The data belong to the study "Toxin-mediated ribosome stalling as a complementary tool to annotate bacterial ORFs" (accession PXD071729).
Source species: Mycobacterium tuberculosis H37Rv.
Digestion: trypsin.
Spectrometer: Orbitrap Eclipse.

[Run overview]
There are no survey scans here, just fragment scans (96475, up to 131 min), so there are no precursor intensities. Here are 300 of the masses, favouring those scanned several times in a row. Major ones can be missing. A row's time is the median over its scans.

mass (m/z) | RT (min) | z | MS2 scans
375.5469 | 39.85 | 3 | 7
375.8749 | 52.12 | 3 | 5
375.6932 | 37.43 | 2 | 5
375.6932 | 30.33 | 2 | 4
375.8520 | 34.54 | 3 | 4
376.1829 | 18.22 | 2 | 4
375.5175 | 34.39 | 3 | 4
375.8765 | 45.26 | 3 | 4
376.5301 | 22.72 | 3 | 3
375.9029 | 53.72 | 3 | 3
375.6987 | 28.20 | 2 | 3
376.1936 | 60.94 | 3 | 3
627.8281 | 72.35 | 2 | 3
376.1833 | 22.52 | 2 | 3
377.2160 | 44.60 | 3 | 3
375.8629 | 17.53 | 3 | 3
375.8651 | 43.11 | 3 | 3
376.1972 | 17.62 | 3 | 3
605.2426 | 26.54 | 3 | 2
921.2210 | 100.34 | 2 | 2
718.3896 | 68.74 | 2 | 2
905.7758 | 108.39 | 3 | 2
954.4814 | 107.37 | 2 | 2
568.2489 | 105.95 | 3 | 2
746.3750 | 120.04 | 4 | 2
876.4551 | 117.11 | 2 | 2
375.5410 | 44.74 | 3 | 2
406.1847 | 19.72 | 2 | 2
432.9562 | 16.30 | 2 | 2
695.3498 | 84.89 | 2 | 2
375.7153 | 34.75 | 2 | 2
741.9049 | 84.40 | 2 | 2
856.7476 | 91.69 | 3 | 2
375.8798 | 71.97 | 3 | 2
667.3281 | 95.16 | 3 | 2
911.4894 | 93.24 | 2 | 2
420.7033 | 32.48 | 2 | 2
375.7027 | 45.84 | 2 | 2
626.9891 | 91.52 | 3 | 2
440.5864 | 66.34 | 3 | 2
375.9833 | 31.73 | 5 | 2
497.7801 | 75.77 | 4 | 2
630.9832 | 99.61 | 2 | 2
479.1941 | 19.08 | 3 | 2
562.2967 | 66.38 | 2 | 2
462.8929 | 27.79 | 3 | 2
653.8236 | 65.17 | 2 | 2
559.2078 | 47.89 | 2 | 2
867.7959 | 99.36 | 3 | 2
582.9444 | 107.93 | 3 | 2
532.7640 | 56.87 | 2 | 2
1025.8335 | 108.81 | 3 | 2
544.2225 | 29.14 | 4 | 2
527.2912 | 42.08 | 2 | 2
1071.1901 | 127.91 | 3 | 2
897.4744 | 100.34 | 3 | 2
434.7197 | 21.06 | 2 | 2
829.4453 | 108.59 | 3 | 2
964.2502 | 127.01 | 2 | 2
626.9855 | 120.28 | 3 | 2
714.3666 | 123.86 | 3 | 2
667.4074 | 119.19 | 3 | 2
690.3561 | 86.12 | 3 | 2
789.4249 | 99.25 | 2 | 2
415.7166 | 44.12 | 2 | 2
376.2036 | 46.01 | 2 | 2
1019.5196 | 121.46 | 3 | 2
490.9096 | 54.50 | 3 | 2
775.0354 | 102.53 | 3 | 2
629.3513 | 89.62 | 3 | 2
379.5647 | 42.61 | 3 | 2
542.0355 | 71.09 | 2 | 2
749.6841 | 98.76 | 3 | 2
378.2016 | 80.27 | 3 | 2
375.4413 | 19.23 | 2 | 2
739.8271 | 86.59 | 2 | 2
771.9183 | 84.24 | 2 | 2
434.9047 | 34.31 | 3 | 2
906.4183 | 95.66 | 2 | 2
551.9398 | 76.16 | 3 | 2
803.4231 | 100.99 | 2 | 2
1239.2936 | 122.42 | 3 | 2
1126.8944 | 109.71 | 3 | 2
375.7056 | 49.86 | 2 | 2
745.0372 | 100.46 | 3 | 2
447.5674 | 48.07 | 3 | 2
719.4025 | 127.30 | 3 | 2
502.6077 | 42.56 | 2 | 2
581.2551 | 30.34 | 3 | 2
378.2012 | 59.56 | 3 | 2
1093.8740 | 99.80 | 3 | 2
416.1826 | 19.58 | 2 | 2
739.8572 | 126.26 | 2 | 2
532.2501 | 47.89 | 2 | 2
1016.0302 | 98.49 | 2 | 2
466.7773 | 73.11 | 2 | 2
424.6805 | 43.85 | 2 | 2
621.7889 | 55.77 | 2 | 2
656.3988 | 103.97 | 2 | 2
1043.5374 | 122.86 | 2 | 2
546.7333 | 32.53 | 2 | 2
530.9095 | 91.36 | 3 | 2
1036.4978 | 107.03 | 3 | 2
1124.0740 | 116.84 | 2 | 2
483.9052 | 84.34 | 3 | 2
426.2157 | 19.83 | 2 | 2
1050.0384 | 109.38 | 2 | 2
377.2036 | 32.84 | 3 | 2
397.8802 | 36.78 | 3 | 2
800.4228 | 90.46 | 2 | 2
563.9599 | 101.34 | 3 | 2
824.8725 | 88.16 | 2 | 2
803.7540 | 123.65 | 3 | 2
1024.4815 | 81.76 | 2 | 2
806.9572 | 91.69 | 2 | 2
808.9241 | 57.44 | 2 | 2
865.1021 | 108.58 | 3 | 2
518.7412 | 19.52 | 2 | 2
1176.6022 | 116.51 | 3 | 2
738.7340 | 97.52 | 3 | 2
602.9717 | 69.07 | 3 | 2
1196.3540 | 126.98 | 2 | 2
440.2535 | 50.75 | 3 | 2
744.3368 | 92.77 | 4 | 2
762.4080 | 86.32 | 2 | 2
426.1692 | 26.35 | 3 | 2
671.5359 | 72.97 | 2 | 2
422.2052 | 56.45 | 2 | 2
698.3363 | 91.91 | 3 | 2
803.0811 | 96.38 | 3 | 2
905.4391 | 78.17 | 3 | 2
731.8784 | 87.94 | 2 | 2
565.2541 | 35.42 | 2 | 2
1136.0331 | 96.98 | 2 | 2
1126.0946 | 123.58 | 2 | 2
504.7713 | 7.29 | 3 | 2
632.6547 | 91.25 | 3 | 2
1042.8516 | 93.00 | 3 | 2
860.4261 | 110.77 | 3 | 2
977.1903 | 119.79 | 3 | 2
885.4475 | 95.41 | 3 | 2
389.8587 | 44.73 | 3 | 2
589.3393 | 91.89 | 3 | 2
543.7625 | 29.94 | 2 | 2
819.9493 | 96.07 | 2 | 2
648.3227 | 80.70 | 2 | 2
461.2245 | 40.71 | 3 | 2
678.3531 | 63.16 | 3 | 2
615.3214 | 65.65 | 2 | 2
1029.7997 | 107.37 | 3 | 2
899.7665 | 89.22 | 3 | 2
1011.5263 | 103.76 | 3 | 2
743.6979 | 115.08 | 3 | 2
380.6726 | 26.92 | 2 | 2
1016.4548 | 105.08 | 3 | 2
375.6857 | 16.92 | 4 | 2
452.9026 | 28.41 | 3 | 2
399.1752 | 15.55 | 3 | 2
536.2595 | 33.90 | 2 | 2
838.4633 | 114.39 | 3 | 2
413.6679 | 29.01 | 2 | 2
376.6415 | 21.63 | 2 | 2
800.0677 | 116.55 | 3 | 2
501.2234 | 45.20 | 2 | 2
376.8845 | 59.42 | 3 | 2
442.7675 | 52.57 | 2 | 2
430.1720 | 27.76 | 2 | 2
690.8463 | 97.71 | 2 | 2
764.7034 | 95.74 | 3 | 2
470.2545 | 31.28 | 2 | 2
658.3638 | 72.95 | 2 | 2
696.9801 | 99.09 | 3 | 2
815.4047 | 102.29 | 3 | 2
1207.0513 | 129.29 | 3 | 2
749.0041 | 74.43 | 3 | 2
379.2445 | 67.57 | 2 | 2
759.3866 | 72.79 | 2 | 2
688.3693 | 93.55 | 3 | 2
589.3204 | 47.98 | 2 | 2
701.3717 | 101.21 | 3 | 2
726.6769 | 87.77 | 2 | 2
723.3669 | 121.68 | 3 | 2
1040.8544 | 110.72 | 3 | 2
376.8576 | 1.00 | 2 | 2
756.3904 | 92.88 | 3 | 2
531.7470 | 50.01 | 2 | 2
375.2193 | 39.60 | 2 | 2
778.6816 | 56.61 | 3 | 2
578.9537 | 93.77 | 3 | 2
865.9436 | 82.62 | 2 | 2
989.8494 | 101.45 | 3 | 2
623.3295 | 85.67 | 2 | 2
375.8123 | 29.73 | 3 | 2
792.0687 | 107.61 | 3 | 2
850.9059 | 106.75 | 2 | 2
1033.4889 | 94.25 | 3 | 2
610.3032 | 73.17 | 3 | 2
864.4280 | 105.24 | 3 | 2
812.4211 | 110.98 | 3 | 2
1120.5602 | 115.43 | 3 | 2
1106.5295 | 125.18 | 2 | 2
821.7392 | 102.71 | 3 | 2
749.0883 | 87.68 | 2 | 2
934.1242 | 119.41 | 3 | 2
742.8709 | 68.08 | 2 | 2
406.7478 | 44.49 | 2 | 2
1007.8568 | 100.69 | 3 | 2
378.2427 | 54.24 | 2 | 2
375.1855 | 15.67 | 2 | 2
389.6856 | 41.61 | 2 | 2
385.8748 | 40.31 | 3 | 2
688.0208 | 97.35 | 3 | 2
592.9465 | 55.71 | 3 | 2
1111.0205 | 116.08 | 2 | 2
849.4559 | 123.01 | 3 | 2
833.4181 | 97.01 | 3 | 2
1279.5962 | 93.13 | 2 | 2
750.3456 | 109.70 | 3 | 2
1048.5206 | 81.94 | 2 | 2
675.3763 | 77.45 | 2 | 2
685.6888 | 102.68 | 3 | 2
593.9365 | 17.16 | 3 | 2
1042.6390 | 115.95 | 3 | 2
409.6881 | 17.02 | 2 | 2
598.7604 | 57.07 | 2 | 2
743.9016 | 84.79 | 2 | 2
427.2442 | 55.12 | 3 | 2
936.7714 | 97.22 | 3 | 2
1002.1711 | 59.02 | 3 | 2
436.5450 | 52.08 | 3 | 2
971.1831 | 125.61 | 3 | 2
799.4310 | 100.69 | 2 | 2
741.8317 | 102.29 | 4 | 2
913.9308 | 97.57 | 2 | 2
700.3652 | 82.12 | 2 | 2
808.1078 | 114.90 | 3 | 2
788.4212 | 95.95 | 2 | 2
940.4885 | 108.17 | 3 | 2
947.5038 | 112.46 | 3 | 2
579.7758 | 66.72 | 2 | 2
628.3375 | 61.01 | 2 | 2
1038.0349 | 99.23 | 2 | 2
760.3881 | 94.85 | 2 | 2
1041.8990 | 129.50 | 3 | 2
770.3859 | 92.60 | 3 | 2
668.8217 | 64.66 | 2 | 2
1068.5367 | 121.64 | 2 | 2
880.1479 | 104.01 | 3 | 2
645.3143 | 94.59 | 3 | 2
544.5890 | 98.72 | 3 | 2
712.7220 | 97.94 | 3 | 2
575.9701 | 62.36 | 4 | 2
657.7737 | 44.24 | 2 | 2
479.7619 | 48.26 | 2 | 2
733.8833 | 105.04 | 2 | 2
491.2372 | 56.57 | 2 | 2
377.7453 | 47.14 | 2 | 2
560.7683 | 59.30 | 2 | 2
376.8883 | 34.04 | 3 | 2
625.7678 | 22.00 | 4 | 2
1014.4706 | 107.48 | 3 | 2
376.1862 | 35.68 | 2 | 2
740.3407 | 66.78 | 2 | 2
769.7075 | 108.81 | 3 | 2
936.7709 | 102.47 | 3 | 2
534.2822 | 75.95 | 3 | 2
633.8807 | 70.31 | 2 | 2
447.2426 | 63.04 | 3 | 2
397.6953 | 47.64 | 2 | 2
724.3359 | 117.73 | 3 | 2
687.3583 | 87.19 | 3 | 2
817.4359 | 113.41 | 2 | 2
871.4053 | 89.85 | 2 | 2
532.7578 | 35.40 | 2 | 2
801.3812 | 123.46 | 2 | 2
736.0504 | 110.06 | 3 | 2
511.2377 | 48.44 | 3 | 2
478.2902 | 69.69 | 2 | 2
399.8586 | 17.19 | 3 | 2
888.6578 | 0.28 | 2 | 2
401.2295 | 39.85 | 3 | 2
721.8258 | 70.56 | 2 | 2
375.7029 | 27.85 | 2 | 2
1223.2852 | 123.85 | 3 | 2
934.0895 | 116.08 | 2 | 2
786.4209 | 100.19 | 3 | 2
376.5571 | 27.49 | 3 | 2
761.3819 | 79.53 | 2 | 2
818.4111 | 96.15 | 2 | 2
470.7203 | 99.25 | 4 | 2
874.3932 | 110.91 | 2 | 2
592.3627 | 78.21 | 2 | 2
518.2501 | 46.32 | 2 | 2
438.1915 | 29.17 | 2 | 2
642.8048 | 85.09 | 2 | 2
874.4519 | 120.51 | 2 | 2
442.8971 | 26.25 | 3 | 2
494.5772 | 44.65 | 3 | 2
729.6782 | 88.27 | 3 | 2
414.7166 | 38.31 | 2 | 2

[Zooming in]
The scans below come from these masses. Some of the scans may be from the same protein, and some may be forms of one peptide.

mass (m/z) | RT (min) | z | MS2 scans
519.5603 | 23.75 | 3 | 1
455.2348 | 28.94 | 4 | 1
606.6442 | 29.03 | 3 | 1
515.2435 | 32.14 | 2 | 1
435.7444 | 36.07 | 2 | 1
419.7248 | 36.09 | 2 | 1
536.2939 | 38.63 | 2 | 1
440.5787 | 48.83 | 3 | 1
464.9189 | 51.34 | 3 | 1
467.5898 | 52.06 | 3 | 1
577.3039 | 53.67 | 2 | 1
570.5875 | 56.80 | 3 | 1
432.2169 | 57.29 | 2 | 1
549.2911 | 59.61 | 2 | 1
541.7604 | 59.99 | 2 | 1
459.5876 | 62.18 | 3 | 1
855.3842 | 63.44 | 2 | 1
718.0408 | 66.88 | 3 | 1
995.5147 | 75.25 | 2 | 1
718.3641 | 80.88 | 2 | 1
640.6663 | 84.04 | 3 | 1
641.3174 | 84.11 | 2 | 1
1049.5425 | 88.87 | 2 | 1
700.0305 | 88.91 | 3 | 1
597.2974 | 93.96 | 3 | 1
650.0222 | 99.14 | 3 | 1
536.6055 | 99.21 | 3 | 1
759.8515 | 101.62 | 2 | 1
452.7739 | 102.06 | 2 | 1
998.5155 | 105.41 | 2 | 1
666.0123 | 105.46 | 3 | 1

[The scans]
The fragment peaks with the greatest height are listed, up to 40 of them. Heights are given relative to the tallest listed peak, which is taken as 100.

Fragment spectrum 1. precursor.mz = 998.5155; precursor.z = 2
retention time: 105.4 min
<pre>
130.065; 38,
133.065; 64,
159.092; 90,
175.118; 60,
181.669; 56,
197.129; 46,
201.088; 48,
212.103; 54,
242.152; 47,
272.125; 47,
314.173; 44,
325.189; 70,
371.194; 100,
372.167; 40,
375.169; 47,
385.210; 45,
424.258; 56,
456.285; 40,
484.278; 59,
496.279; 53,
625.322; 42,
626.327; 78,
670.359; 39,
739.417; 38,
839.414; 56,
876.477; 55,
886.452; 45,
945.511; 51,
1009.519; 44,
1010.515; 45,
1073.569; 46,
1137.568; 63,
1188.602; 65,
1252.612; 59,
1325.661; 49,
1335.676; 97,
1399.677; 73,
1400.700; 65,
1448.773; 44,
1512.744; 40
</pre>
Annotated peaks: 175.118 = y1 +R; 839.414 = y7; 1009.519 = y9 +GL; 1137.568 = y10 +Q; 1252.612 = y11 +D; 1399.677 = y12 +F; 1512.744 = y13 +I; 242.152 = b3 +VAA; 371.194 = b4 +E; 484.278 = b5 +I; 1188.602 = y11-CH4SO; 1335.676 = y12-CH4SO; 456.285 = a5; 272.125 = int AAE; 314.173 = int AEI; 385.210 = int AAEI; 1010.515 = y9 M+1
Putative IDs:
  VAAEIIFDQGLGDM[Oxidation]FVVR (confident, 99%)
Protein: Carbonic anhydrase 2 (mtcA2, P9WPJ9)

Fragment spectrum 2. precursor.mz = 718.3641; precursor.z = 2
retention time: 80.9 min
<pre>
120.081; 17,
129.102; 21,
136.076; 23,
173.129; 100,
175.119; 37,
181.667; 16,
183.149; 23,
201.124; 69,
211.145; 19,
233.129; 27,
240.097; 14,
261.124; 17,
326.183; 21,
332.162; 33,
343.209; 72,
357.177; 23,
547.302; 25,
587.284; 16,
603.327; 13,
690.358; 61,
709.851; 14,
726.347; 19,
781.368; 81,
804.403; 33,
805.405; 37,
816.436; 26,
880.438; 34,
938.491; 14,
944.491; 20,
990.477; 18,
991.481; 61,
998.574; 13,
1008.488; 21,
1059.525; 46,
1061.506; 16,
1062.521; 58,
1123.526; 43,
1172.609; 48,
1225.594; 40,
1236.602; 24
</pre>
Annotated peaks: 175.119 = y1 +R; 343.209 = y3 +PA; 690.358 = y6 +PSY; 804.403 = y7 +N; 990.477 = y8 +W; 1061.506 = y9 +A; 211.145 = b2 +LP; 326.183 = y3-NH3; 183.149 = a2; 332.162 = int PYA; 136.076 = Y immonium; 805.405 = y7 M+1; 991.481 = y8 M+1
Putative IDs:
  LPYAWNPSYPAR as its M+1 isotope (fairly confident, 90%)
Protein: Carotenoid cleavage oxygenase (Rv0654, P9WPR5)
Likely interfering peptide: TVLDQVSM[Oxidation]GFPAR, 2+, precursor 718.86. Ions: 201.124 = b2; 547.302 = y5; 781.368 = y7; 880.438 = y8; 1008.488 = y9; 1123.526 = y10; 1236.602 = y11

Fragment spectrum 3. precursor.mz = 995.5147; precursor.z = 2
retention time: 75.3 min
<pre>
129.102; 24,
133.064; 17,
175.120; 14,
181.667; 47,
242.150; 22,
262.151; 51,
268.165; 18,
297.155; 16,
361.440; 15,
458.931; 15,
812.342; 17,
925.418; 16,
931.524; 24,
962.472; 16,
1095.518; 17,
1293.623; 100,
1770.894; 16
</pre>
Annotated peaks: 175.120 = y1 +R; 262.151 = y2 +S; 812.342 = y7; 925.418 = y8 +I; 1095.518 = y10 +AV; 1293.623 = y12 +PT; 242.150 = b3 +AGL
Putative IDs:
  AGLAAGQKPTAVIFGC[Carbamidomethyl]ADSR (fairly confident, 90%)
Protein: Carbonic anhydrase 2 (mtcA2, P9WPJ9)

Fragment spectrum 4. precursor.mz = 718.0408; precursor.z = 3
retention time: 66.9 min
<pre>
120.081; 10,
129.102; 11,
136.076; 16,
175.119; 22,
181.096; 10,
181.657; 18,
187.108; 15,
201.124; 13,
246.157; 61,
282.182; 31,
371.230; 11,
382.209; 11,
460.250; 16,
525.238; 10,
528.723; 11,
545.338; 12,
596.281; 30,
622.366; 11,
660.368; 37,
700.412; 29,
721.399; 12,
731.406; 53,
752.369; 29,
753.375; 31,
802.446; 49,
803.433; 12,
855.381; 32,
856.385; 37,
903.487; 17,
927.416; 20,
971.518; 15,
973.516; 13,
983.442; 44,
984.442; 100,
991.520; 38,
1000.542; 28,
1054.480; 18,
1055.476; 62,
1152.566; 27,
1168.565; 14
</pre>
Annotated peaks: 175.119 = y1 +R; 246.157 = y2 +A; 181.096 = y3²⁺ +D; 460.250 = y4 +V; 660.368 = y6 +SL; 731.406 = y7 +A; 802.446 = y8 +A; 903.487 = y9 +T; 1000.542 = y10 +P; 201.124 = b2 +LS; 721.399 = b7; 1152.566 = b11; 371.230 = int ASLV
Putative IDs:
  LSQIAHATESNPTAASLVDAR (confident, 99%)
Protein: Diacylglycerol O-acyltransferase (tgs3, A0A655AEM3)

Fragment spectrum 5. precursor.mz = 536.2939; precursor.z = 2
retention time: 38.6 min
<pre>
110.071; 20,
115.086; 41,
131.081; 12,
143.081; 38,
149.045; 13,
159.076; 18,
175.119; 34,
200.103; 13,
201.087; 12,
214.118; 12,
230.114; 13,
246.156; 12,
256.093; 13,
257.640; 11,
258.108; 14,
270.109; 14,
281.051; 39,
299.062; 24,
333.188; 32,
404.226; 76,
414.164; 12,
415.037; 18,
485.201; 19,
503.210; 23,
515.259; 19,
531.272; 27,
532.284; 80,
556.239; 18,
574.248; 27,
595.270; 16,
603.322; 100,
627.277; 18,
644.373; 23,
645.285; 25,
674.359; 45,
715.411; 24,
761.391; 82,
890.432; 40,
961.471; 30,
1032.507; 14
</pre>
Annotated peaks: 175.119 = y1 +R; 644.373 = y6; 715.411 = y7 +A; 258.108 = b3 +GEA; 159.076 = a2; 230.114 = a3
Putative IDs:
  GEAVAPTATVR (fairly confident, 90%)
Protein: Diacylglycerol O-acyltransferase (tgs3, A0A655AEM3)
Likely interfering peptide: AAASDSAAAESAAQASAR, 3+, precursor 535.92. Ions: 143.081 = b2; 214.118 = b3; 246.156 = y2; 333.188 = y3; 404.226 = y4; 503.210 = b6; 532.284 = y5; 574.248 = b7; 603.322 = y6; 645.285 = b8; 674.359 = y7; 761.391 = y8; 890.432 = y9; 961.471 = y10; 1032.507 = y11

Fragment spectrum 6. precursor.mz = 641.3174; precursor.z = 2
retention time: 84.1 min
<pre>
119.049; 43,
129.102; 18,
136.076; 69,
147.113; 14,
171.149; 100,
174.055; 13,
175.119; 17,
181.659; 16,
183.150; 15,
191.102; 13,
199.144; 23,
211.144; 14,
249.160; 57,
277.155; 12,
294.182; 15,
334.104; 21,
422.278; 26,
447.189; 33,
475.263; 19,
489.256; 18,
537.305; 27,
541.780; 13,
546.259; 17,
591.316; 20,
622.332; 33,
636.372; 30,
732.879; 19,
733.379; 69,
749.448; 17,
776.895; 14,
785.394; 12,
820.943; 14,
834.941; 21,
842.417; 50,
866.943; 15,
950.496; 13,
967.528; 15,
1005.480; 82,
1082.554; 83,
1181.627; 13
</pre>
Annotated peaks: 175.119 = y1 +R; 475.263 = y5; 622.332 = y6 +F; 785.394 = y7 +Y; 842.417 = y8 +G; 1005.480 = y9 +Y; 277.155 = b2 +YL; 249.160 = a2; 136.076 = Y immonium
Putative IDs:
  YLYGYFGGSVR (confident, 99%)
Protein: Immunity factor for TNT (Rv3902c, O05443)

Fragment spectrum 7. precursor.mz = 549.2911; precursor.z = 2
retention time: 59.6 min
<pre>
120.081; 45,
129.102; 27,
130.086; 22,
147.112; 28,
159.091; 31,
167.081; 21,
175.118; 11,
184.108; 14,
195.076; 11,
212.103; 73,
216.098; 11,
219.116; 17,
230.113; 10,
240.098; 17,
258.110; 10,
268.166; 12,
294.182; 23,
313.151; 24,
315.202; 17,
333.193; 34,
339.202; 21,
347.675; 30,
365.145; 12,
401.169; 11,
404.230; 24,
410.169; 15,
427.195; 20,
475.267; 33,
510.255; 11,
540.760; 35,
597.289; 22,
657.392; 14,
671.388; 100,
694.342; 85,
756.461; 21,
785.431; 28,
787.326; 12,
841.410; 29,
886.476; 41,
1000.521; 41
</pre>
Annotated peaks: 147.112 = y1 +K; 333.193 = y2 +W; 404.230 = y3 +A; 475.267 = y4 +A; 671.388 = y6 +PV; 785.431 = y7 +N; 886.476 = y8 +T; 1000.521 = y9 +N; 212.103 = b2 +PN; 313.151 = b3 +T; 427.195 = b4 +N; 129.102 = y1-H2O; 130.086 = y1-NH3; 195.076 = b2-NH3; 410.169 = b4-NH3; 184.108 = a2; 216.098 = int NT; 268.166 = int PVA; 339.202 = int PVAA; 159.091 = W immonium
Putative IDs:
  PNTNPVAAWK (confident, 99%)
Protein: Carbonic anhydrase 2 (mtcA2, P9WPJ9)
Likely interfering peptide: QEFPSSEFK, 2+, precursor 549.76. Ions: 258.110 = b2; 294.182 = y2; 510.255 = y4; 597.289 = y5; 694.342 = y6; 841.410 = y7

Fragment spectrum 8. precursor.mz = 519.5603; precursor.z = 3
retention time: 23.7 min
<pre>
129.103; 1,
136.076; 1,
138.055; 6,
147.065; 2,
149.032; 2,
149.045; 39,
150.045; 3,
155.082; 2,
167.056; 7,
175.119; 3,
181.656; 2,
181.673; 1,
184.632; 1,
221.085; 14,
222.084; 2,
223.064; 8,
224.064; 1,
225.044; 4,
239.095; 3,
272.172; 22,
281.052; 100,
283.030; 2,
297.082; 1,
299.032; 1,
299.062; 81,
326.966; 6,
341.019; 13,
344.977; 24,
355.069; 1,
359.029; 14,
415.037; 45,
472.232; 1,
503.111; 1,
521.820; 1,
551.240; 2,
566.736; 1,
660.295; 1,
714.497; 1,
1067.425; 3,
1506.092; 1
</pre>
Annotated peaks: 175.119 = y1 +R; 272.172 = y2 +P; 660.295 = y6; 155.082 = b2-CH4SO; 136.076 = Y immonium
Putative IDs:
  AM[Oxidation]GSDKYQTDGDPR (tentative, 45%)
Protein: Phage Gp37Gp68 family protein (Rv2734, I6YA42), if the peptide is right

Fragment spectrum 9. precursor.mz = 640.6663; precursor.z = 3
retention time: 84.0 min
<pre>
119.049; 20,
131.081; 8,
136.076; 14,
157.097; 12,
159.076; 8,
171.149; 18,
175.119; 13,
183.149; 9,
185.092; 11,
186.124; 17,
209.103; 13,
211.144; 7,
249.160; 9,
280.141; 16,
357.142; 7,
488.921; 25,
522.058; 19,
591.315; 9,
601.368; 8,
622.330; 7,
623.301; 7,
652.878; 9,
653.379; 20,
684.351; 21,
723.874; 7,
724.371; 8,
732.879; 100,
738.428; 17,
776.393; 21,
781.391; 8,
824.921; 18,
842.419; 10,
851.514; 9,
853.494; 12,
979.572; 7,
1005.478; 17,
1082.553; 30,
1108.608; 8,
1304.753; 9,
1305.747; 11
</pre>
Annotated peaks: 175.119 = y1 +R; 601.368 = y5; 738.428 = y6 +H; 851.514 = y7 +L; 979.572 = y8 +Q; 1108.608 = y9 +E; 684.351 = y12²⁺ +GSD; 732.879 = y13²⁺ +P; 776.393 = y14²⁺ +S; 824.921 = y15²⁺ +P; 159.076 = b2 +SA; 723.874 = y13-H2O²⁺; 724.371 = y13-NH3²⁺; 131.081 = a2; 157.097 = int PS-CO; 183.149 = int LP-CO; 185.092 = int PS; 211.144 = int LP; 357.142 = int PGSD
Putative IDs:
  SALPSPGSDEQLHELIAR (confident, 99%)
Protein: Diacylglycerol O-acyltransferase (tgs3, A0A655AEM3)

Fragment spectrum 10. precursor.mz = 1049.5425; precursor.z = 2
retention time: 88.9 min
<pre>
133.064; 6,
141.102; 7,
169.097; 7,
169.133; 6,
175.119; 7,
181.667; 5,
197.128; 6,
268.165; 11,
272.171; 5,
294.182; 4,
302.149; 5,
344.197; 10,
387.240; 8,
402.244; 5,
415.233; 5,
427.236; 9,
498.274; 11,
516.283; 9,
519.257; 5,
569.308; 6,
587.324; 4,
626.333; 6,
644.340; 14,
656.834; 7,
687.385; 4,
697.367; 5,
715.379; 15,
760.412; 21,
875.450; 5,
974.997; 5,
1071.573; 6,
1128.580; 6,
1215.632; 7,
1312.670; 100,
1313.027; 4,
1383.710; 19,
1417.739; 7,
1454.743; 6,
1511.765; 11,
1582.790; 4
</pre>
Annotated peaks: 175.119 = y1 +R; 402.244 = y3 +QV; 760.412 = y6 +C[Carbamidomethyl]VV; 875.450 = y7 +D; 1071.573 = y9 +PV; 1128.580 = y10 +G; 1215.632 = y11 +S; 1312.670 = y12 +P; 656.834 = y12²⁺; 1383.710 = y13 +A; 1454.743 = y14 +A; 1511.765 = y15 +G; 1582.790 = y16 +A; 169.097 = b2 +AP; 268.165 = b3 +V; 415.233 = b4 +F; 516.283 = b5 +T; 587.324 = b6 +A; 644.340 = b7 +G; 715.379 = b8 +A; 498.274 = b5-H2O; 569.308 = b6-H2O; 626.333 = b7-H2O; 697.367 = b8-H2O; 141.102 = a2; 387.240 = a4; 687.385 = a8; 169.133 = int PV-CO; 197.128 = int PV; 344.197 = int PVF
Putative IDs:
  APVFTAGAAPSGPVDC[Carbamidomethyl]VVQVR (confident, 99%)
Protein: tRNA-specific 2-thiouridylase MnmA (mnmA, P9WJS5)

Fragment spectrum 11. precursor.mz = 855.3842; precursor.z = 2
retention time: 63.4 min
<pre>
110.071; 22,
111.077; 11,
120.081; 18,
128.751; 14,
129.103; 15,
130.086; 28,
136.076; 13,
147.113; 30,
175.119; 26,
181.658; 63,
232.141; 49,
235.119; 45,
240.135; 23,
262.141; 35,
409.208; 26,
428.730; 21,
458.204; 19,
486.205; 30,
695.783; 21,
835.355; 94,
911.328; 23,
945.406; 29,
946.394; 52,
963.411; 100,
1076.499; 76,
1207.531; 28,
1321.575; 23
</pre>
Annotated peaks: 175.119 = y1 +R; 232.141 = y2 +G; 835.355 = y8; 963.411 = y9 +Q; 1076.499 = y10 +I; 1207.531 = y11 +M; 1321.575 = y12 +N; 945.406 = y9-H2O; 946.394 = y9-NH3; 240.135 = b3-H2O; 486.205 = b5-NH3
Putative IDs:
  LSGMNMIQGSETNDGR (fairly confident, 90%)
Protein: Immunity factor for TNT (Rv3902c, O05443)

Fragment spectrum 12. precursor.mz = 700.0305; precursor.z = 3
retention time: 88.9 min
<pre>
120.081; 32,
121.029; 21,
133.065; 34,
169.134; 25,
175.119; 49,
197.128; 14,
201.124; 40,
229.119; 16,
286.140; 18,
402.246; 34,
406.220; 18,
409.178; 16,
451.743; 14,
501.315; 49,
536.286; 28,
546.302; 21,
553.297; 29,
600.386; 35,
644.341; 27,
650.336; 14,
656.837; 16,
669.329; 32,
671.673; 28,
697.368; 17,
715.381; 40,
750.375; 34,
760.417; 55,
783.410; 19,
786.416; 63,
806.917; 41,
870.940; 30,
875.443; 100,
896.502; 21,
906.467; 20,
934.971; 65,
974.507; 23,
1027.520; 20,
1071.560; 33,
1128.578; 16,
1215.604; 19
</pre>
The same neutral mass as scan 10, in a different charge state and at about the same time. Shared peaks include that scan's b8, y1, y3, y6, y7, y9, y10 and y12²⁺.
Annotated peaks: 175.119 = y1 +R; 402.246 = y3 +QV; 501.315 = y4 +V; 600.386 = y5 +V; 760.417 = y6 +C[Carbamidomethyl]; 875.443 = y7 +D; 974.507 = y8 +V; 1071.560 = y9 +P; 536.286 = y9²⁺; 1128.578 = y10 +G; 1215.604 = y11 +S; 656.837 = y12²⁺ +P; 644.341 = b7; 715.381 = b8 +A; 786.416 = b9 +A; 1027.520 = b12 +PSG; 697.368 = b8-H2O; 169.134 = int PV-CO; 197.128 = int PV; 120.081 = F immonium
Putative IDs:
  APVFTAGAAPSGPVDC[Carbamidomethyl]VVQVR (confident, 99%)
Protein: tRNA-specific 2-thiouridylase MnmA (mnmA, P9WJS5)

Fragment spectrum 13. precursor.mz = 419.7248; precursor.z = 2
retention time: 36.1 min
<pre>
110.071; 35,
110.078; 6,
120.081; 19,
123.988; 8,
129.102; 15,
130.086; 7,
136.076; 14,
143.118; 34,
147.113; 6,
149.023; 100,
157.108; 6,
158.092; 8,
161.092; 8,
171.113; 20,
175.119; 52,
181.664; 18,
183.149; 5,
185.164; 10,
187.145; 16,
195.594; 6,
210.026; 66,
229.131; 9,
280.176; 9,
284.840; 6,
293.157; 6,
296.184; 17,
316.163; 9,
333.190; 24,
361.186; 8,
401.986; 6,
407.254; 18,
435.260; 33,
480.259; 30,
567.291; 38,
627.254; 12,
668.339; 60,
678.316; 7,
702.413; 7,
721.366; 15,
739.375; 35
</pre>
Annotated peaks: 175.119 = y1 +R; 333.190 = y3 +SA; 480.259 = y4 +F; 567.291 = y5 +S; 668.339 = y6 +T; 739.375 = y7 +A; 171.113 = b2 +VA; 157.108 = y1-H2O; 158.092 = y1-NH3; 229.131 = y2-NH3; 316.163 = y3-NH3; 721.366 = y7-H2O; 361.186 = y7-H2O²⁺; 143.118 = a2; 120.081 = F immonium
Putative IDs:
  VATSFSAR (confident, 99%)
Protein: Diacylglycerol O-acyltransferase (tgs3, A0A655AEM3)

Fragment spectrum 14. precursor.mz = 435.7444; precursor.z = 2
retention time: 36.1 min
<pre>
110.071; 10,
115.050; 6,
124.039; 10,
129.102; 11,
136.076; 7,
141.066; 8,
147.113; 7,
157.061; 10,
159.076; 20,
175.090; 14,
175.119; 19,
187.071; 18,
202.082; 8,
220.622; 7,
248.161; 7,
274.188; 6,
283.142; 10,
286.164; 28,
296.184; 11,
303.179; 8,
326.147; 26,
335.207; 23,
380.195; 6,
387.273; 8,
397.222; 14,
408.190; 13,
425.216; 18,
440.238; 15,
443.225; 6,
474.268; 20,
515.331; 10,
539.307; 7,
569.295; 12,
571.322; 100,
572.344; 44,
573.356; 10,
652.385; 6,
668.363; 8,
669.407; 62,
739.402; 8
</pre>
Annotated peaks: 175.119 = y1 +R; 274.188 = y2 +V; 387.273 = y3 +L; 515.331 = y4 +Q; 669.407 = y6 +PG; 335.207 = y6²⁺; 202.082 = b2 +SN; 652.385 = y6-NH3; 283.142 = int PGQ
Putative IDs:
  SNPGQLVR (confident, 99%)
Protein: Phage Gp37Gp68 family protein (Rv2734, I6YA42)

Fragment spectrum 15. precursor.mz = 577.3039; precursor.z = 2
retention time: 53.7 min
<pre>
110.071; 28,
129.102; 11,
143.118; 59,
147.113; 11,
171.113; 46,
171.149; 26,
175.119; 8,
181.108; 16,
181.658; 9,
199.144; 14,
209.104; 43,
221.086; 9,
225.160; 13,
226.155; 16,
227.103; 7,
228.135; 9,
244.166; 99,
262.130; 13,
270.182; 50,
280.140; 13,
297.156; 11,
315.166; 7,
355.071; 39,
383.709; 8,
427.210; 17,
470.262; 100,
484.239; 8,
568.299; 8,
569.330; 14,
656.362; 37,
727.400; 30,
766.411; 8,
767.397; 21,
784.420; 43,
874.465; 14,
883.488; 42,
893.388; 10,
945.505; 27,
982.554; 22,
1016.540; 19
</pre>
Annotated peaks: 147.113 = y1 +K; 244.166 = y2 +P; 727.400 = y7; 874.465 = y8 +F; 945.505 = y9 +A; 1016.540 = y10 +A; 209.104 = b2 +HA; 280.140 = b3 +A; 427.210 = b4 +F; 129.102 = y1-H2O; 226.155 = y2-H2O; 262.130 = b3-H2O; 181.108 = a2; 568.299 = precursor-H2O²⁺; 484.239 = int PIGDT; 110.071 = H immonium
Putative IDs:
  HAAFPIGDTPK (confident, 99%)
Protein: tRNA-specific 2-thiouridylase MnmA (mnmA, P9WJS5)
Likely interfering peptide: AVVVQSVPEPK, 2+, precursor 576.84. Ions: 171.113 = b2; 270.182 = b3; 470.262 = y4; 569.330 = y5; 656.362 = y6; 784.420 = y7; 883.488 = y8; 982.554 = y9

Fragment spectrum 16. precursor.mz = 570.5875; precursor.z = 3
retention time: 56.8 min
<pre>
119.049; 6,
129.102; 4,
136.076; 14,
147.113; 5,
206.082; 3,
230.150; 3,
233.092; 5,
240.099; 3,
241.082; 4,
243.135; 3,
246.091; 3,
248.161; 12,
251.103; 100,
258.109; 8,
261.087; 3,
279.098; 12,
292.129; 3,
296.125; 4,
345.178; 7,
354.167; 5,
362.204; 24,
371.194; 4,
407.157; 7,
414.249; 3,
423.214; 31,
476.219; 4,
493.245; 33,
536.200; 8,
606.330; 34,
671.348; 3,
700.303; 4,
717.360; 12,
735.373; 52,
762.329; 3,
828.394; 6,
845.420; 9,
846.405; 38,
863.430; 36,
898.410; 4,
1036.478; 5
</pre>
Annotated peaks: 147.113 = y1 +K; 762.329 = y13²⁺; 129.102 = y1-H2O; 136.076 = Y immonium
Putative IDs:
  VSPGC[Carbamidomethyl]DHC[Carbamidomethyl]YAMTLAK (tentative, 50%)
Protein: Phage Gp37Gp68 family protein (Rv2734, I6YA42), if the peptide is right
Likely interfering peptide: DYQELMNTK, 2+, precursor 571.26. Ions: 248.161 = y2; 279.098 = b2; 362.204 = y3; 407.157 = b3; 493.245 = y4; 536.200 = b4; 606.330 = y5; 735.373 = y6; 863.430 = y7

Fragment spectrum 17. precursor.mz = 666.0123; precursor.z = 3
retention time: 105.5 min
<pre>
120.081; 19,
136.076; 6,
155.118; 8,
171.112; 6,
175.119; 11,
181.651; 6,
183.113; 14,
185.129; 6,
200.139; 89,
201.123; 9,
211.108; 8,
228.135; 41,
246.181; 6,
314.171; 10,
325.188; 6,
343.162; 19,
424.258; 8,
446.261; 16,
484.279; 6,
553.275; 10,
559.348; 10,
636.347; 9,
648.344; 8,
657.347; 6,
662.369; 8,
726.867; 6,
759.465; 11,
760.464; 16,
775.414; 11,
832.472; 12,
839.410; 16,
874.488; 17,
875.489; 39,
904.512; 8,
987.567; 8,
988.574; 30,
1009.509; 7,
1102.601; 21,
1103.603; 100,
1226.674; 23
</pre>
Same neutral mass as scan 1, in a different charge state and at about the same time. Shared peaks include that scan's b5, y1, y7 and y9.
Annotated peaks: 175.119 = y1 +R; 839.410 = y7; 1009.509 = y9 +GL; 171.112 = b2 +VA; 484.279 = b5 +AEI; 775.414 = y7-CH4SO; 120.081 = F immonium
Putative IDs:
  VAAEIIFDQGLGDM[Oxidation]FVVR (fairly confident, 90%)
Protein: Carbonic anhydrase 2 (mtcA2, P9WPJ9)
Likely interfering peptide: NLDLDSIIAEVK, 2+, precursor 665.37. Ions: 228.135 = b2; 246.181 = y2; 343.162 = b3; 446.261 = y4; 559.348 = y5; 759.465 = y7; 874.488 = y8; 1102.601 = y10

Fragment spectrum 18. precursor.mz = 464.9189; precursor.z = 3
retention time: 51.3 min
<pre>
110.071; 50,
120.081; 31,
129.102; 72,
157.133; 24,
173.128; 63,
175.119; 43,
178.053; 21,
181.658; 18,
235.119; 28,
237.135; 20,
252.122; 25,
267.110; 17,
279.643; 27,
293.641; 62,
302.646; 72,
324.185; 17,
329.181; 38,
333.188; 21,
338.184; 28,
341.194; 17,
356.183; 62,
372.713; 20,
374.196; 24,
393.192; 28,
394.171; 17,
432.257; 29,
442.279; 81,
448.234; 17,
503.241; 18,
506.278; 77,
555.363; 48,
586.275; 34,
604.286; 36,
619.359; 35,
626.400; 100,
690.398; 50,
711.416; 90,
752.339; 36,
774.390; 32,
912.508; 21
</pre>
Annotated peaks: 175.119 = y1 +R; 393.192 = y3 +M[Oxidation]A; 506.278 = y4 +L; 619.359 = y5 +I; 690.398 = y6 +A; 237.135 = b2 +HV; 374.196 = b3 +H; 503.241 = b4 +E; 252.122 = b4²⁺; 604.286 = b5 +T; 302.646 = b5²⁺; 774.390 = b7 +VA; 442.279 = y4-CH4SO; 555.363 = y5-CH4SO; 626.400 = y6-CH4SO; 356.183 = b3-H2O; 586.275 = b5-H2O; 293.641 = b5-H2O²⁺; 267.110 = int HE; 110.071 = H immonium
Putative IDs:
  HVHETVAILM[Oxidation]AR (confident, 99%)
Protein: Carbonic anhydrase 2 (mtcA2, P9WPJ9)

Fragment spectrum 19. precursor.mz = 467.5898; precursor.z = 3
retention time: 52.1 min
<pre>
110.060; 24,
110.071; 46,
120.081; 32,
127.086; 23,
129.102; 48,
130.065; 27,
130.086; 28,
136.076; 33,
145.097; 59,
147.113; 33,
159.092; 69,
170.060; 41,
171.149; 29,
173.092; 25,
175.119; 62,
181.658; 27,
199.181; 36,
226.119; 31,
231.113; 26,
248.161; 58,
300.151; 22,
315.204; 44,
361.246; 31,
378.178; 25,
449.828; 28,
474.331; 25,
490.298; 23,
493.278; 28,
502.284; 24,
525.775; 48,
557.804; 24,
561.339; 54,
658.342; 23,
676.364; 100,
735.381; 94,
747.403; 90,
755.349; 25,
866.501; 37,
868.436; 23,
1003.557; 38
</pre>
Annotated peaks: 147.113 = y1 +K; 248.161 = y2 +T; 361.246 = y3 +L; 474.331 = y4 +I; 866.501 = y7 +TYQ; 1003.557 = y8 +H; 502.284 = y8²⁺; 173.092 = b2 +AT; 129.102 = y1-H2O; 130.086 = y1-NH3; 493.278 = y8-H2O²⁺; 557.804 = y9-NH3²⁺; 145.097 = a2; 755.349 = int PQHTYQ; 110.071 = H immonium; 136.076 = Y immonium
Putative IDs:
  ATPQHTYQILTK (confident, 99%)
Protein: Phage Gp37Gp68 family protein (Rv2734, I6YA42)

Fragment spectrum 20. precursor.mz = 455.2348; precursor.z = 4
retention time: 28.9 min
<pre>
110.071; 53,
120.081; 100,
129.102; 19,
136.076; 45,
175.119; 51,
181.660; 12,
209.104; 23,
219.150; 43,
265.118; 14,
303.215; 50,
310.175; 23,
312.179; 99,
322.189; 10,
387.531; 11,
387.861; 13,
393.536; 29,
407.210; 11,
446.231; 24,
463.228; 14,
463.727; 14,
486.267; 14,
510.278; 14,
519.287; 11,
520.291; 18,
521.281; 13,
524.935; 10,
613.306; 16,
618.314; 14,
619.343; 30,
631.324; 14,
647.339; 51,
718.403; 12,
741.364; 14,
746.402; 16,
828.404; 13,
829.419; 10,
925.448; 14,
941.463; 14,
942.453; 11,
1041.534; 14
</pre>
Annotated peaks: 175.119 = y1 +R; 312.179 = y2 +H; 613.306 = y5 +SVD; 741.364 = y6 +Q; 828.404 = y7 +S; 925.448 = y8 +P; 463.228 = y8²⁺; 219.150 = a2; 110.071 = H immonium; 120.081 = F immonium; 463.727 = y8²⁺ M+1
Putative IDs:
  FVAGRPQHPSQSVDHR (fairly confident, 90%)
Protein: Carbonic anhydrase 2 (mtcA2, P9WPJ9)

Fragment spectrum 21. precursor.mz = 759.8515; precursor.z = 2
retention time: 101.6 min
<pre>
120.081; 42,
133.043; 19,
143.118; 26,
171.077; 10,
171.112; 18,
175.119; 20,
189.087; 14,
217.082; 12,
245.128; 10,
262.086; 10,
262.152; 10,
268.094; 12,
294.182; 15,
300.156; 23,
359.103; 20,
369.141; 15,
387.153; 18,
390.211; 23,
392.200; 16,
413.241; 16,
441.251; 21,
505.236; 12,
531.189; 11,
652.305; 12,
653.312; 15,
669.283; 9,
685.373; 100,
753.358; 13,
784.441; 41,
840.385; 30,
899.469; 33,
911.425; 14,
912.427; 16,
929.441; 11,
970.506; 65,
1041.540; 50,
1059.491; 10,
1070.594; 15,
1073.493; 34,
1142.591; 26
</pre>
Annotated peaks: 294.182 = y2 +FK; 441.251 = y3 +F; 685.373 = y5 +PF; 784.441 = y6 +V; 899.469 = y7 +D; 970.506 = y8 +A; 1041.540 = y9 +A; 1142.591 = y10 +T; 217.082 = b2 +DT; 359.103 = b3-H2O; 531.189 = b5-H2O; 189.087 = a2; 245.128 = int PF; 262.086 = int TC[Carbamidomethyl]; 392.200 = int PFF; 120.081 = F immonium; 133.043 = C(cam) immonium
Putative IDs:
  DTC[Carbamidomethyl]TAADVPFFFK (confident, 99%)
Protein: Phage Gp37Gp68 family protein (Rv2734, I6YA42)
Likely interfering peptide: AVEIVGQAMTTDFASTFDGSAR, 3+, precursor 758.70. Ions: 171.112 = b2; 175.119 = y1; 300.156 = b3; 390.211 = y4; 413.241 = b4; 505.236 = y5; 652.305 = y6; 753.358 = y7; 840.385 = y8; 911.425 = y9

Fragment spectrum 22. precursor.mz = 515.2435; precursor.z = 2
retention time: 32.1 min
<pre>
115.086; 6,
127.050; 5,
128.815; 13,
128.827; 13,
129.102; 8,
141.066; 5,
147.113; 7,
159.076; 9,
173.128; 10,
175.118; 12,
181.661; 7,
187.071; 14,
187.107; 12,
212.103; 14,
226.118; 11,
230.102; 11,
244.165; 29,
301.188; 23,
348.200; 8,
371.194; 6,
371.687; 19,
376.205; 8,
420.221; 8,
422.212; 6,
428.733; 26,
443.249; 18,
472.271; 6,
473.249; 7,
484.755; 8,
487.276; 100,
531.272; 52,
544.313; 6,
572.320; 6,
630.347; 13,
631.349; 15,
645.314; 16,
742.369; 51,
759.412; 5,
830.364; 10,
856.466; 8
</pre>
Annotated peaks: 175.118 = y1 +R; 531.272 = y4 +PC[Carbamidomethyl]V; 645.314 = y5 +N; 742.369 = y6 +P; 371.687 = y6²⁺; 422.212 = y7²⁺ +T; 187.071 = b2 +GE; 159.076 = a2
Putative IDs:
  GETPNPC[Carbamidomethyl]VR (confident, 99%)
Protein: tRNA-specific 2-thiouridylase MnmA (mnmA, P9WJS5)

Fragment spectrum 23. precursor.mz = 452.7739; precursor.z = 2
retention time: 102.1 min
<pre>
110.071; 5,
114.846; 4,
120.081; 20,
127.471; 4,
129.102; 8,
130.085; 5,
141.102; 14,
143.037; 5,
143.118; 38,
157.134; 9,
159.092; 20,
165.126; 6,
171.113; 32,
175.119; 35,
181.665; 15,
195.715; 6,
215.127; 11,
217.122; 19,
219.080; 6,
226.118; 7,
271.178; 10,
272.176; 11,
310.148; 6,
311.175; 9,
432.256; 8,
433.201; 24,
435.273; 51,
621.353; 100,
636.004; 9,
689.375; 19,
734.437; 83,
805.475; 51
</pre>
Annotated peaks: 175.119 = y1 +R; 435.273 = y3 +FI; 621.353 = y4 +W; 734.437 = y5 +L; 805.475 = y6 +A; 171.113 = b2 +VA; 271.178 = y2-NH3; 143.118 = a2; 120.081 = F immonium; 159.092 = W immonium
Putative IDs:
  VALWFIR (confident, 99%)
Protein: Phage Gp37Gp68 family protein (Rv2734, I6YA42)

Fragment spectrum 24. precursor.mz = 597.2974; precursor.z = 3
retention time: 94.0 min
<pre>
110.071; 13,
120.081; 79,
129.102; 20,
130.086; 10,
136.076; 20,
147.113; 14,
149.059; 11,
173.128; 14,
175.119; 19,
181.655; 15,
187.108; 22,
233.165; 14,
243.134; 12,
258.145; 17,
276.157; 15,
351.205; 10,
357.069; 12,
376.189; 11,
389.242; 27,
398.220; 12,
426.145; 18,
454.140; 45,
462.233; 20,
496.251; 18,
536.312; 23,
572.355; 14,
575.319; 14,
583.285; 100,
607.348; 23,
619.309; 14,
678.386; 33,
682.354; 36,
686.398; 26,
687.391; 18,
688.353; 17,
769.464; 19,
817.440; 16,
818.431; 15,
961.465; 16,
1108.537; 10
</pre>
Annotated peaks: 175.119 = y1 +R; 496.251 = y4 +SYA; 583.285 = y5 +S; 682.354 = y6 +V; 619.309 = b5; 961.465 = b8 +IND; 1108.537 = b9 +F; 120.081 = F immonium; 136.076 = Y immonium
Putative IDs:
  FKEDVINDFVSSYAR (fairly confident, 90%)
Protein: tRNA-specific 2-thiouridylase MnmA (mnmA, P9WJS5)

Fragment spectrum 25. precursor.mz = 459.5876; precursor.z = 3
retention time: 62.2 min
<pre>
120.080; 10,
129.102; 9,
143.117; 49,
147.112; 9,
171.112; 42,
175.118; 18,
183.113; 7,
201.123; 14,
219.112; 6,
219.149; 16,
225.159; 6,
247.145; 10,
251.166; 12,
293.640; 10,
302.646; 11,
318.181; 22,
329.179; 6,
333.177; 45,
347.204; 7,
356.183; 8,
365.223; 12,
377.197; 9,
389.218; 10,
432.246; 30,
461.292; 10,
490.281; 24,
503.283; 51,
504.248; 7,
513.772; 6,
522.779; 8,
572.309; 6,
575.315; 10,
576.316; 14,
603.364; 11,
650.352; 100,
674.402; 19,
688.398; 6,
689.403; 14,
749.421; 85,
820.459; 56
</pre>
Relative to scan 18, the neutral mass is about 15.99 Da lighter. The peaks in common include scan 18's b5²⁺ and y1. Shifted by that mass: scan 18's y3 to 377.197, y4 to 490.281, y5 to 603.364, y6 to 674.402.
Annotated peaks: 175.118 = y1 +R; 377.197 = y3 +MA; 490.281 = y4 +L; 603.364 = y5 +I; 674.402 = y6 +A; 302.646 = b5²⁺; 356.183 = b3-H2O; 293.640 = b5-H2O²⁺
Putative IDs:
  HVHETVAILMAR (fairly confident, 90%)
Protein: Carbonic anhydrase 2 (mtcA2, P9WPJ9)
Likely interfering peptide: VAVFAVGEK, 2+, precursor 460.27. Ions: 147.112 = y1; 171.112 = b2; 333.177 = y3; 432.246 = y4; 503.283 = y5; 650.352 = y6; 749.421 = y7; 820.459 = y8

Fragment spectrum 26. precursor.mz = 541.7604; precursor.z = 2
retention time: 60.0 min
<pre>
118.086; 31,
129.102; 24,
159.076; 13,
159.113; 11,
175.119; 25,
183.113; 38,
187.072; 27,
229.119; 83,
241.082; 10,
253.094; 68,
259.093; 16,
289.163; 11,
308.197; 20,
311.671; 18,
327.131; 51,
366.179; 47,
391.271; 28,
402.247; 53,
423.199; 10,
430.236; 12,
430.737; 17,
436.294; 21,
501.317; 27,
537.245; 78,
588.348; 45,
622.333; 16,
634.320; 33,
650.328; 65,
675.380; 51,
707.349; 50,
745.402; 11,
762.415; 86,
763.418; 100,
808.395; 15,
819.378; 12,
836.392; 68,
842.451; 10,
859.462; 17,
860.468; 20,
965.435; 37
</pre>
Annotated peaks: 118.086 = y1 +V; 253.094 = b2 +DH; 366.179 = b3 +I; 423.199 = b4 +G; 537.245 = b5 +N; 650.328 = b6 +I; 707.349 = b7 +G; 836.392 = b8 +E; 965.435 = b9 +E; 229.119 = y2-H2O; 622.333 = a6; 808.395 = a8
Putative IDs:
  DHIGNIGEEV (confident, 99%)
Protein: Carbonic anhydrase 2 (mtcA2, P9WPJ9)
Likely interfering peptide: KPPLPGGDPSSSVLNR, 3+, precursor 540.96. Ions: 175.119 = y1; 289.163 = y2; 402.247 = y3; 436.294 = b4; 501.317 = y4; 588.348 = y5; 675.380 = y6; 762.415 = b8; 859.462 = y8

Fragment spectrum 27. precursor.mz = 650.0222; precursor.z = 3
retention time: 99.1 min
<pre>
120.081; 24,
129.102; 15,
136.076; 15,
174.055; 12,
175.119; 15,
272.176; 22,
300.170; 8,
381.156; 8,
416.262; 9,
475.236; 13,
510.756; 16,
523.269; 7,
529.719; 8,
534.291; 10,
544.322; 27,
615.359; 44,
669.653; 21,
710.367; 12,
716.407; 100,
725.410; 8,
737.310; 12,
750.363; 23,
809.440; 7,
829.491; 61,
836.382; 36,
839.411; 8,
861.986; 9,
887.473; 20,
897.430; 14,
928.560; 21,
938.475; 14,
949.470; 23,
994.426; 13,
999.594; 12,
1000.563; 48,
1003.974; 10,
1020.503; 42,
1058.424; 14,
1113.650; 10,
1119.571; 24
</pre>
Annotated peaks: 175.119 = y1 +R; 416.262 = y3 +QL; 544.322 = y4 +Q; 615.359 = y5 +A; 716.407 = y6 +T; 829.491 = y7 +L; 928.560 = y8 +V; 999.594 = y9 +A; 737.310 = b6; 836.382 = b7 +V; 949.470 = b8 +L; 475.236 = b8²⁺; 1020.503 = b9 +A; 510.756 = b9²⁺; 1119.571 = b10 +V; 887.473 = b16²⁺; 136.076 = Y immonium
Putative IDs:
  DKDQSYVLAVLTAQQLR (confident, 99%)
Protein: tRNA-specific 2-thiouridylase MnmA (mnmA, P9WJS5)

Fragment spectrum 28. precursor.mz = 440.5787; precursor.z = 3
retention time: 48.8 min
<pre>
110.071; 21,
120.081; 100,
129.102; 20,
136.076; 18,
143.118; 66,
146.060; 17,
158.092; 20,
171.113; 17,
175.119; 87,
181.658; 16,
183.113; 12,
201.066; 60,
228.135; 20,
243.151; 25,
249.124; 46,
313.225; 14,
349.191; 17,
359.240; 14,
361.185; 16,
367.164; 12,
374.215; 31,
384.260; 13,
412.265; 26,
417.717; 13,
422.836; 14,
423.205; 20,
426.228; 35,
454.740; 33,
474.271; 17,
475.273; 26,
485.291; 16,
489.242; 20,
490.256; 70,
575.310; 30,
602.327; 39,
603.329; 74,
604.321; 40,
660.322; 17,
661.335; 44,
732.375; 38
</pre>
Annotated peaks: 175.119 = y1 +R; 485.291 = y4 +GRP; 243.151 = y4²⁺; 349.191 = y6²⁺ +PN[Deamidated]; 426.228 = y8²⁺ +PG; 454.740 = y9²⁺ +G; 490.256 = y10²⁺ +A; 575.310 = y12²⁺ +GI; 171.113 = b2 +GL; 228.135 = b3 +G; 158.092 = y1-NH3; 417.717 = y8-NH3²⁺; 143.118 = a2; 367.164 = int PGPN[Deamidated]
Putative IDs:
  GLGIAGPGPN[Deamidated]GRPR (confident, 98%)
Protein: tRNA-specific 2-thiouridylase MnmA (mnmA, P9WJS5)

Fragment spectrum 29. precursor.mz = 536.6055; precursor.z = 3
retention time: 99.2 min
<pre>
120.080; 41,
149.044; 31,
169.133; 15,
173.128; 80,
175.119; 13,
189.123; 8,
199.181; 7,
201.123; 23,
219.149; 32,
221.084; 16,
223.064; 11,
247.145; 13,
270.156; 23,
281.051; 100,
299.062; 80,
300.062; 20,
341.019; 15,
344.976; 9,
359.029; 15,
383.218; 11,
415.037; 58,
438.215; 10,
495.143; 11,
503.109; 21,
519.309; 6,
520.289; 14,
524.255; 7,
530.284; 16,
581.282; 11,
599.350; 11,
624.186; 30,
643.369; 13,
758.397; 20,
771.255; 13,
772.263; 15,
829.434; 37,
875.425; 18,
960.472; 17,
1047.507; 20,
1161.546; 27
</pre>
Annotated peaks: 175.119 = y1 +R; 383.218 = y3 +HA; 530.284 = y4 +F; 643.369 = y5 +L; 758.397 = y6 +D; 829.434 = y7 +A; 960.472 = y8 +M; 1047.507 = y9 +S; 524.255 = y9²⁺; 1161.546 = y10 +N; 581.282 = y10²⁺; 201.123 = b2 +TV; 173.128 = a2; 120.080 = F immonium
Putative IDs:
  TVFVNSMADLFHAR (confident, 99%)
Protein: Phage Gp37Gp68 family protein (Rv2734, I6YA42)

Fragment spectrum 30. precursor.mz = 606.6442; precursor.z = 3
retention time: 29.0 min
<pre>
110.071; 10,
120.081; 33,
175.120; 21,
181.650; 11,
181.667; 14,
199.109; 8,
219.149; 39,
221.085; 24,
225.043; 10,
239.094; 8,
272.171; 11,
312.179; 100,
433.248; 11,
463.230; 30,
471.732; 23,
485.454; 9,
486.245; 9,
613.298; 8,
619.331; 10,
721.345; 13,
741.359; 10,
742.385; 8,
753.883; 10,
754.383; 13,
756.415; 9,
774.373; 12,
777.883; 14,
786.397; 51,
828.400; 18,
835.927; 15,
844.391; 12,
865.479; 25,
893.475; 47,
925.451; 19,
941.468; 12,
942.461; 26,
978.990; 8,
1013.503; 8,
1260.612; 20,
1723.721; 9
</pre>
Same neutral mass as scan 20, in a different charge state and at about the same time. Recurring here: scan 20's y1, y2, y5, y6, y7, y8 and y8²⁺.
Annotated peaks: 175.120 = y1 +R; 312.179 = y2 +H; 613.298 = y5 +SVD; 741.359 = y6 +Q; 828.400 = y7 +S; 925.451 = y8 +P; 463.230 = y8²⁺; 786.397 = y14²⁺; 835.927 = y15²⁺ +V; 756.415 = b7; 893.475 = b8 +H; 753.883 = b14²⁺; 777.883 = y14-NH3²⁺; 219.149 = a2; 865.479 = a8; 110.071 = H immonium; 120.081 = F immonium; 754.383 = b14²⁺ M+1
Putative IDs:
  FVAGRPQHPSQSVDHR (confident, 99%)
Protein: Carbonic anhydrase 2 (mtcA2, P9WPJ9)

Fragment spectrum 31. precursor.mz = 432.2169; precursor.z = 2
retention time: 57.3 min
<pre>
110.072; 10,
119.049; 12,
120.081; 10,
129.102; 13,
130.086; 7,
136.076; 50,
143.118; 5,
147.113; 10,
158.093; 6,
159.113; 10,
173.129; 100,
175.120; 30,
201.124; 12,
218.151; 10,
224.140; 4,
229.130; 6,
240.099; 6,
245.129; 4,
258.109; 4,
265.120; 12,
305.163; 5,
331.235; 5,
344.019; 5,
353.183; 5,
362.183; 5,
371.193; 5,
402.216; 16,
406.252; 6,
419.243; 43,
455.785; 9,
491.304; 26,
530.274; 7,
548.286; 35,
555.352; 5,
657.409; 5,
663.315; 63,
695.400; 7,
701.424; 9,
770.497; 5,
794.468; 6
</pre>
Annotated peaks: 175.120 = y1 +R; 419.243 = y3 +PF; 548.286 = y4 +E; 663.315 = y5 +D; 201.124 = b2 +SL; 158.093 = y1-NH3; 305.163 = y2-NH3; 402.216 = y3-NH3; 530.274 = y4-H2O; 173.129 = a2; 245.129 = int PF; 120.081 = F immonium
Putative IDs:
  SLDEPFR (confident, 99%)
Protein: Phage Gp37Gp68 family protein (Rv2734, I6YA42)

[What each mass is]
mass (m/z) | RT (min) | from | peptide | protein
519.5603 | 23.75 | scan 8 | AM[Oxidation]GSDKYQTDGDPR (only a guess) | Phage Gp37Gp68 family protein (I6YA42), if the peptide is right
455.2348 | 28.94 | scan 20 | FVAGRPQHPSQSVDHR | mtcA2
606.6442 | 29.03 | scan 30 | FVAGRPQHPSQSVDHR | mtcA2
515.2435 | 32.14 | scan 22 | GETPNPC[Carbamidomethyl]VR | mnmA
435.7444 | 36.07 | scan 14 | SNPGQLVR | Phage Gp37Gp68 family protein (I6YA42)
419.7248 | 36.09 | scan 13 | VATSFSAR | tgs3
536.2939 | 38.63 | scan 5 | GEAVAPTATVR | tgs3
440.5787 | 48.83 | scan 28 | GLGIAGPGPN[Deamidated]GRPR | mnmA
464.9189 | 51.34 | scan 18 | HVHETVAILM[Oxidation]AR | mtcA2
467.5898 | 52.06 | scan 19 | ATPQHTYQILTK | Phage Gp37Gp68 family protein (I6YA42)
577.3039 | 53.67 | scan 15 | HAAFPIGDTPK | mnmA
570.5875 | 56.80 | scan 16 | VSPGC[Carbamidomethyl]DHC[Carbamidomethyl]YAMTLAK (only a guess) | Phage Gp37Gp68 family protein (I6YA42), if the peptide is right
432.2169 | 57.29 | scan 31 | SLDEPFR | Phage Gp37Gp68 family protein (I6YA42)
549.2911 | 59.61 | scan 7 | PNTNPVAAWK | mtcA2
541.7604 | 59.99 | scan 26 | DHIGNIGEEV | mtcA2
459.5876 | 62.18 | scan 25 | HVHETVAILMAR | mtcA2
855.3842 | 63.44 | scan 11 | LSGMNMIQGSETNDGR | Rv3902c
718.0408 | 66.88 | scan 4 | LSQIAHATESNPTAASLVDAR | tgs3
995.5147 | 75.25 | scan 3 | AGLAAGQKPTAVIFGC[Carbamidomethyl]ADSR | mtcA2
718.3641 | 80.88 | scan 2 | LPYAWNPSYPAR as its M+1 isotope | Rv0654
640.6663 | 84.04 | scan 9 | SALPSPGSDEQLHELIAR | tgs3
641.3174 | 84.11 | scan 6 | YLYGYFGGSVR | Rv3902c
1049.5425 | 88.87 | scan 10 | APVFTAGAAPSGPVDC[Carbamidomethyl]VVQVR | mnmA
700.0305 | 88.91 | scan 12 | APVFTAGAAPSGPVDC[Carbamidomethyl]VVQVR | mnmA
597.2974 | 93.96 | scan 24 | FKEDVINDFVSSYAR | mnmA
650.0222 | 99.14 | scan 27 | DKDQSYVLAVLTAQQLR | mnmA
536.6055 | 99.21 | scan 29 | TVFVNSMADLFHAR | Phage Gp37Gp68 family protein (I6YA42)
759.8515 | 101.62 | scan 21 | DTC[Carbamidomethyl]TAADVPFFFK | Phage Gp37Gp68 family protein (I6YA42)
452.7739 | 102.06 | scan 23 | VALWFIR | Phage Gp37Gp68 family protein (I6YA42)
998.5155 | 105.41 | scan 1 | VAAEIIFDQGLGDM[Oxidation]FVVR | mtcA2
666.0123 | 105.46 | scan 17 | VAAEIIFDQGLGDM[Oxidation]FVVR | mtcA2

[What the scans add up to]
- Scans 1, 3, 7, 17, 18, 20, 25, 26 and 30: 6 peptides of Carbonic anhydrase 2 (mtcA2, P9WPJ9). These scans cover residues 2-11, 20-73, 156-167 and 198-207 of its 207 residues.
- Scans 4, 5, 9 and 13: 4 peptides of Diacylglycerol O-acyltransferase (tgs3, A0A655AEM3). These scans cover residues 87-104, 287-297, 340-360 and 380-387 of its 469 residues.
- Scans 6 and 11: 2 peptides of Immunity factor for TNT (Rv3902c, O05443). These scans cover residues 17-32 and 79-89 of its 176 residues.
- Scans 10, 12, 15, 22, 24, 27 and 28: 6 peptides of tRNA-specific 2-thiouridylase MnmA (mnmA, P9WJS5). These scans cover residues 77-100, 142-169, 239-252 and 281-301 of its 367 residues.
- Scans 14, 19, 21, 23, 29 and 31: 6 peptides of Phage Gp37Gp68 family protein (Rv2734, I6YA42). These scans cover residues 68-74, 80-100, 108-119, 208-220 and 275-282 of its 284 residues. Scans 8 and 16 may belong here too.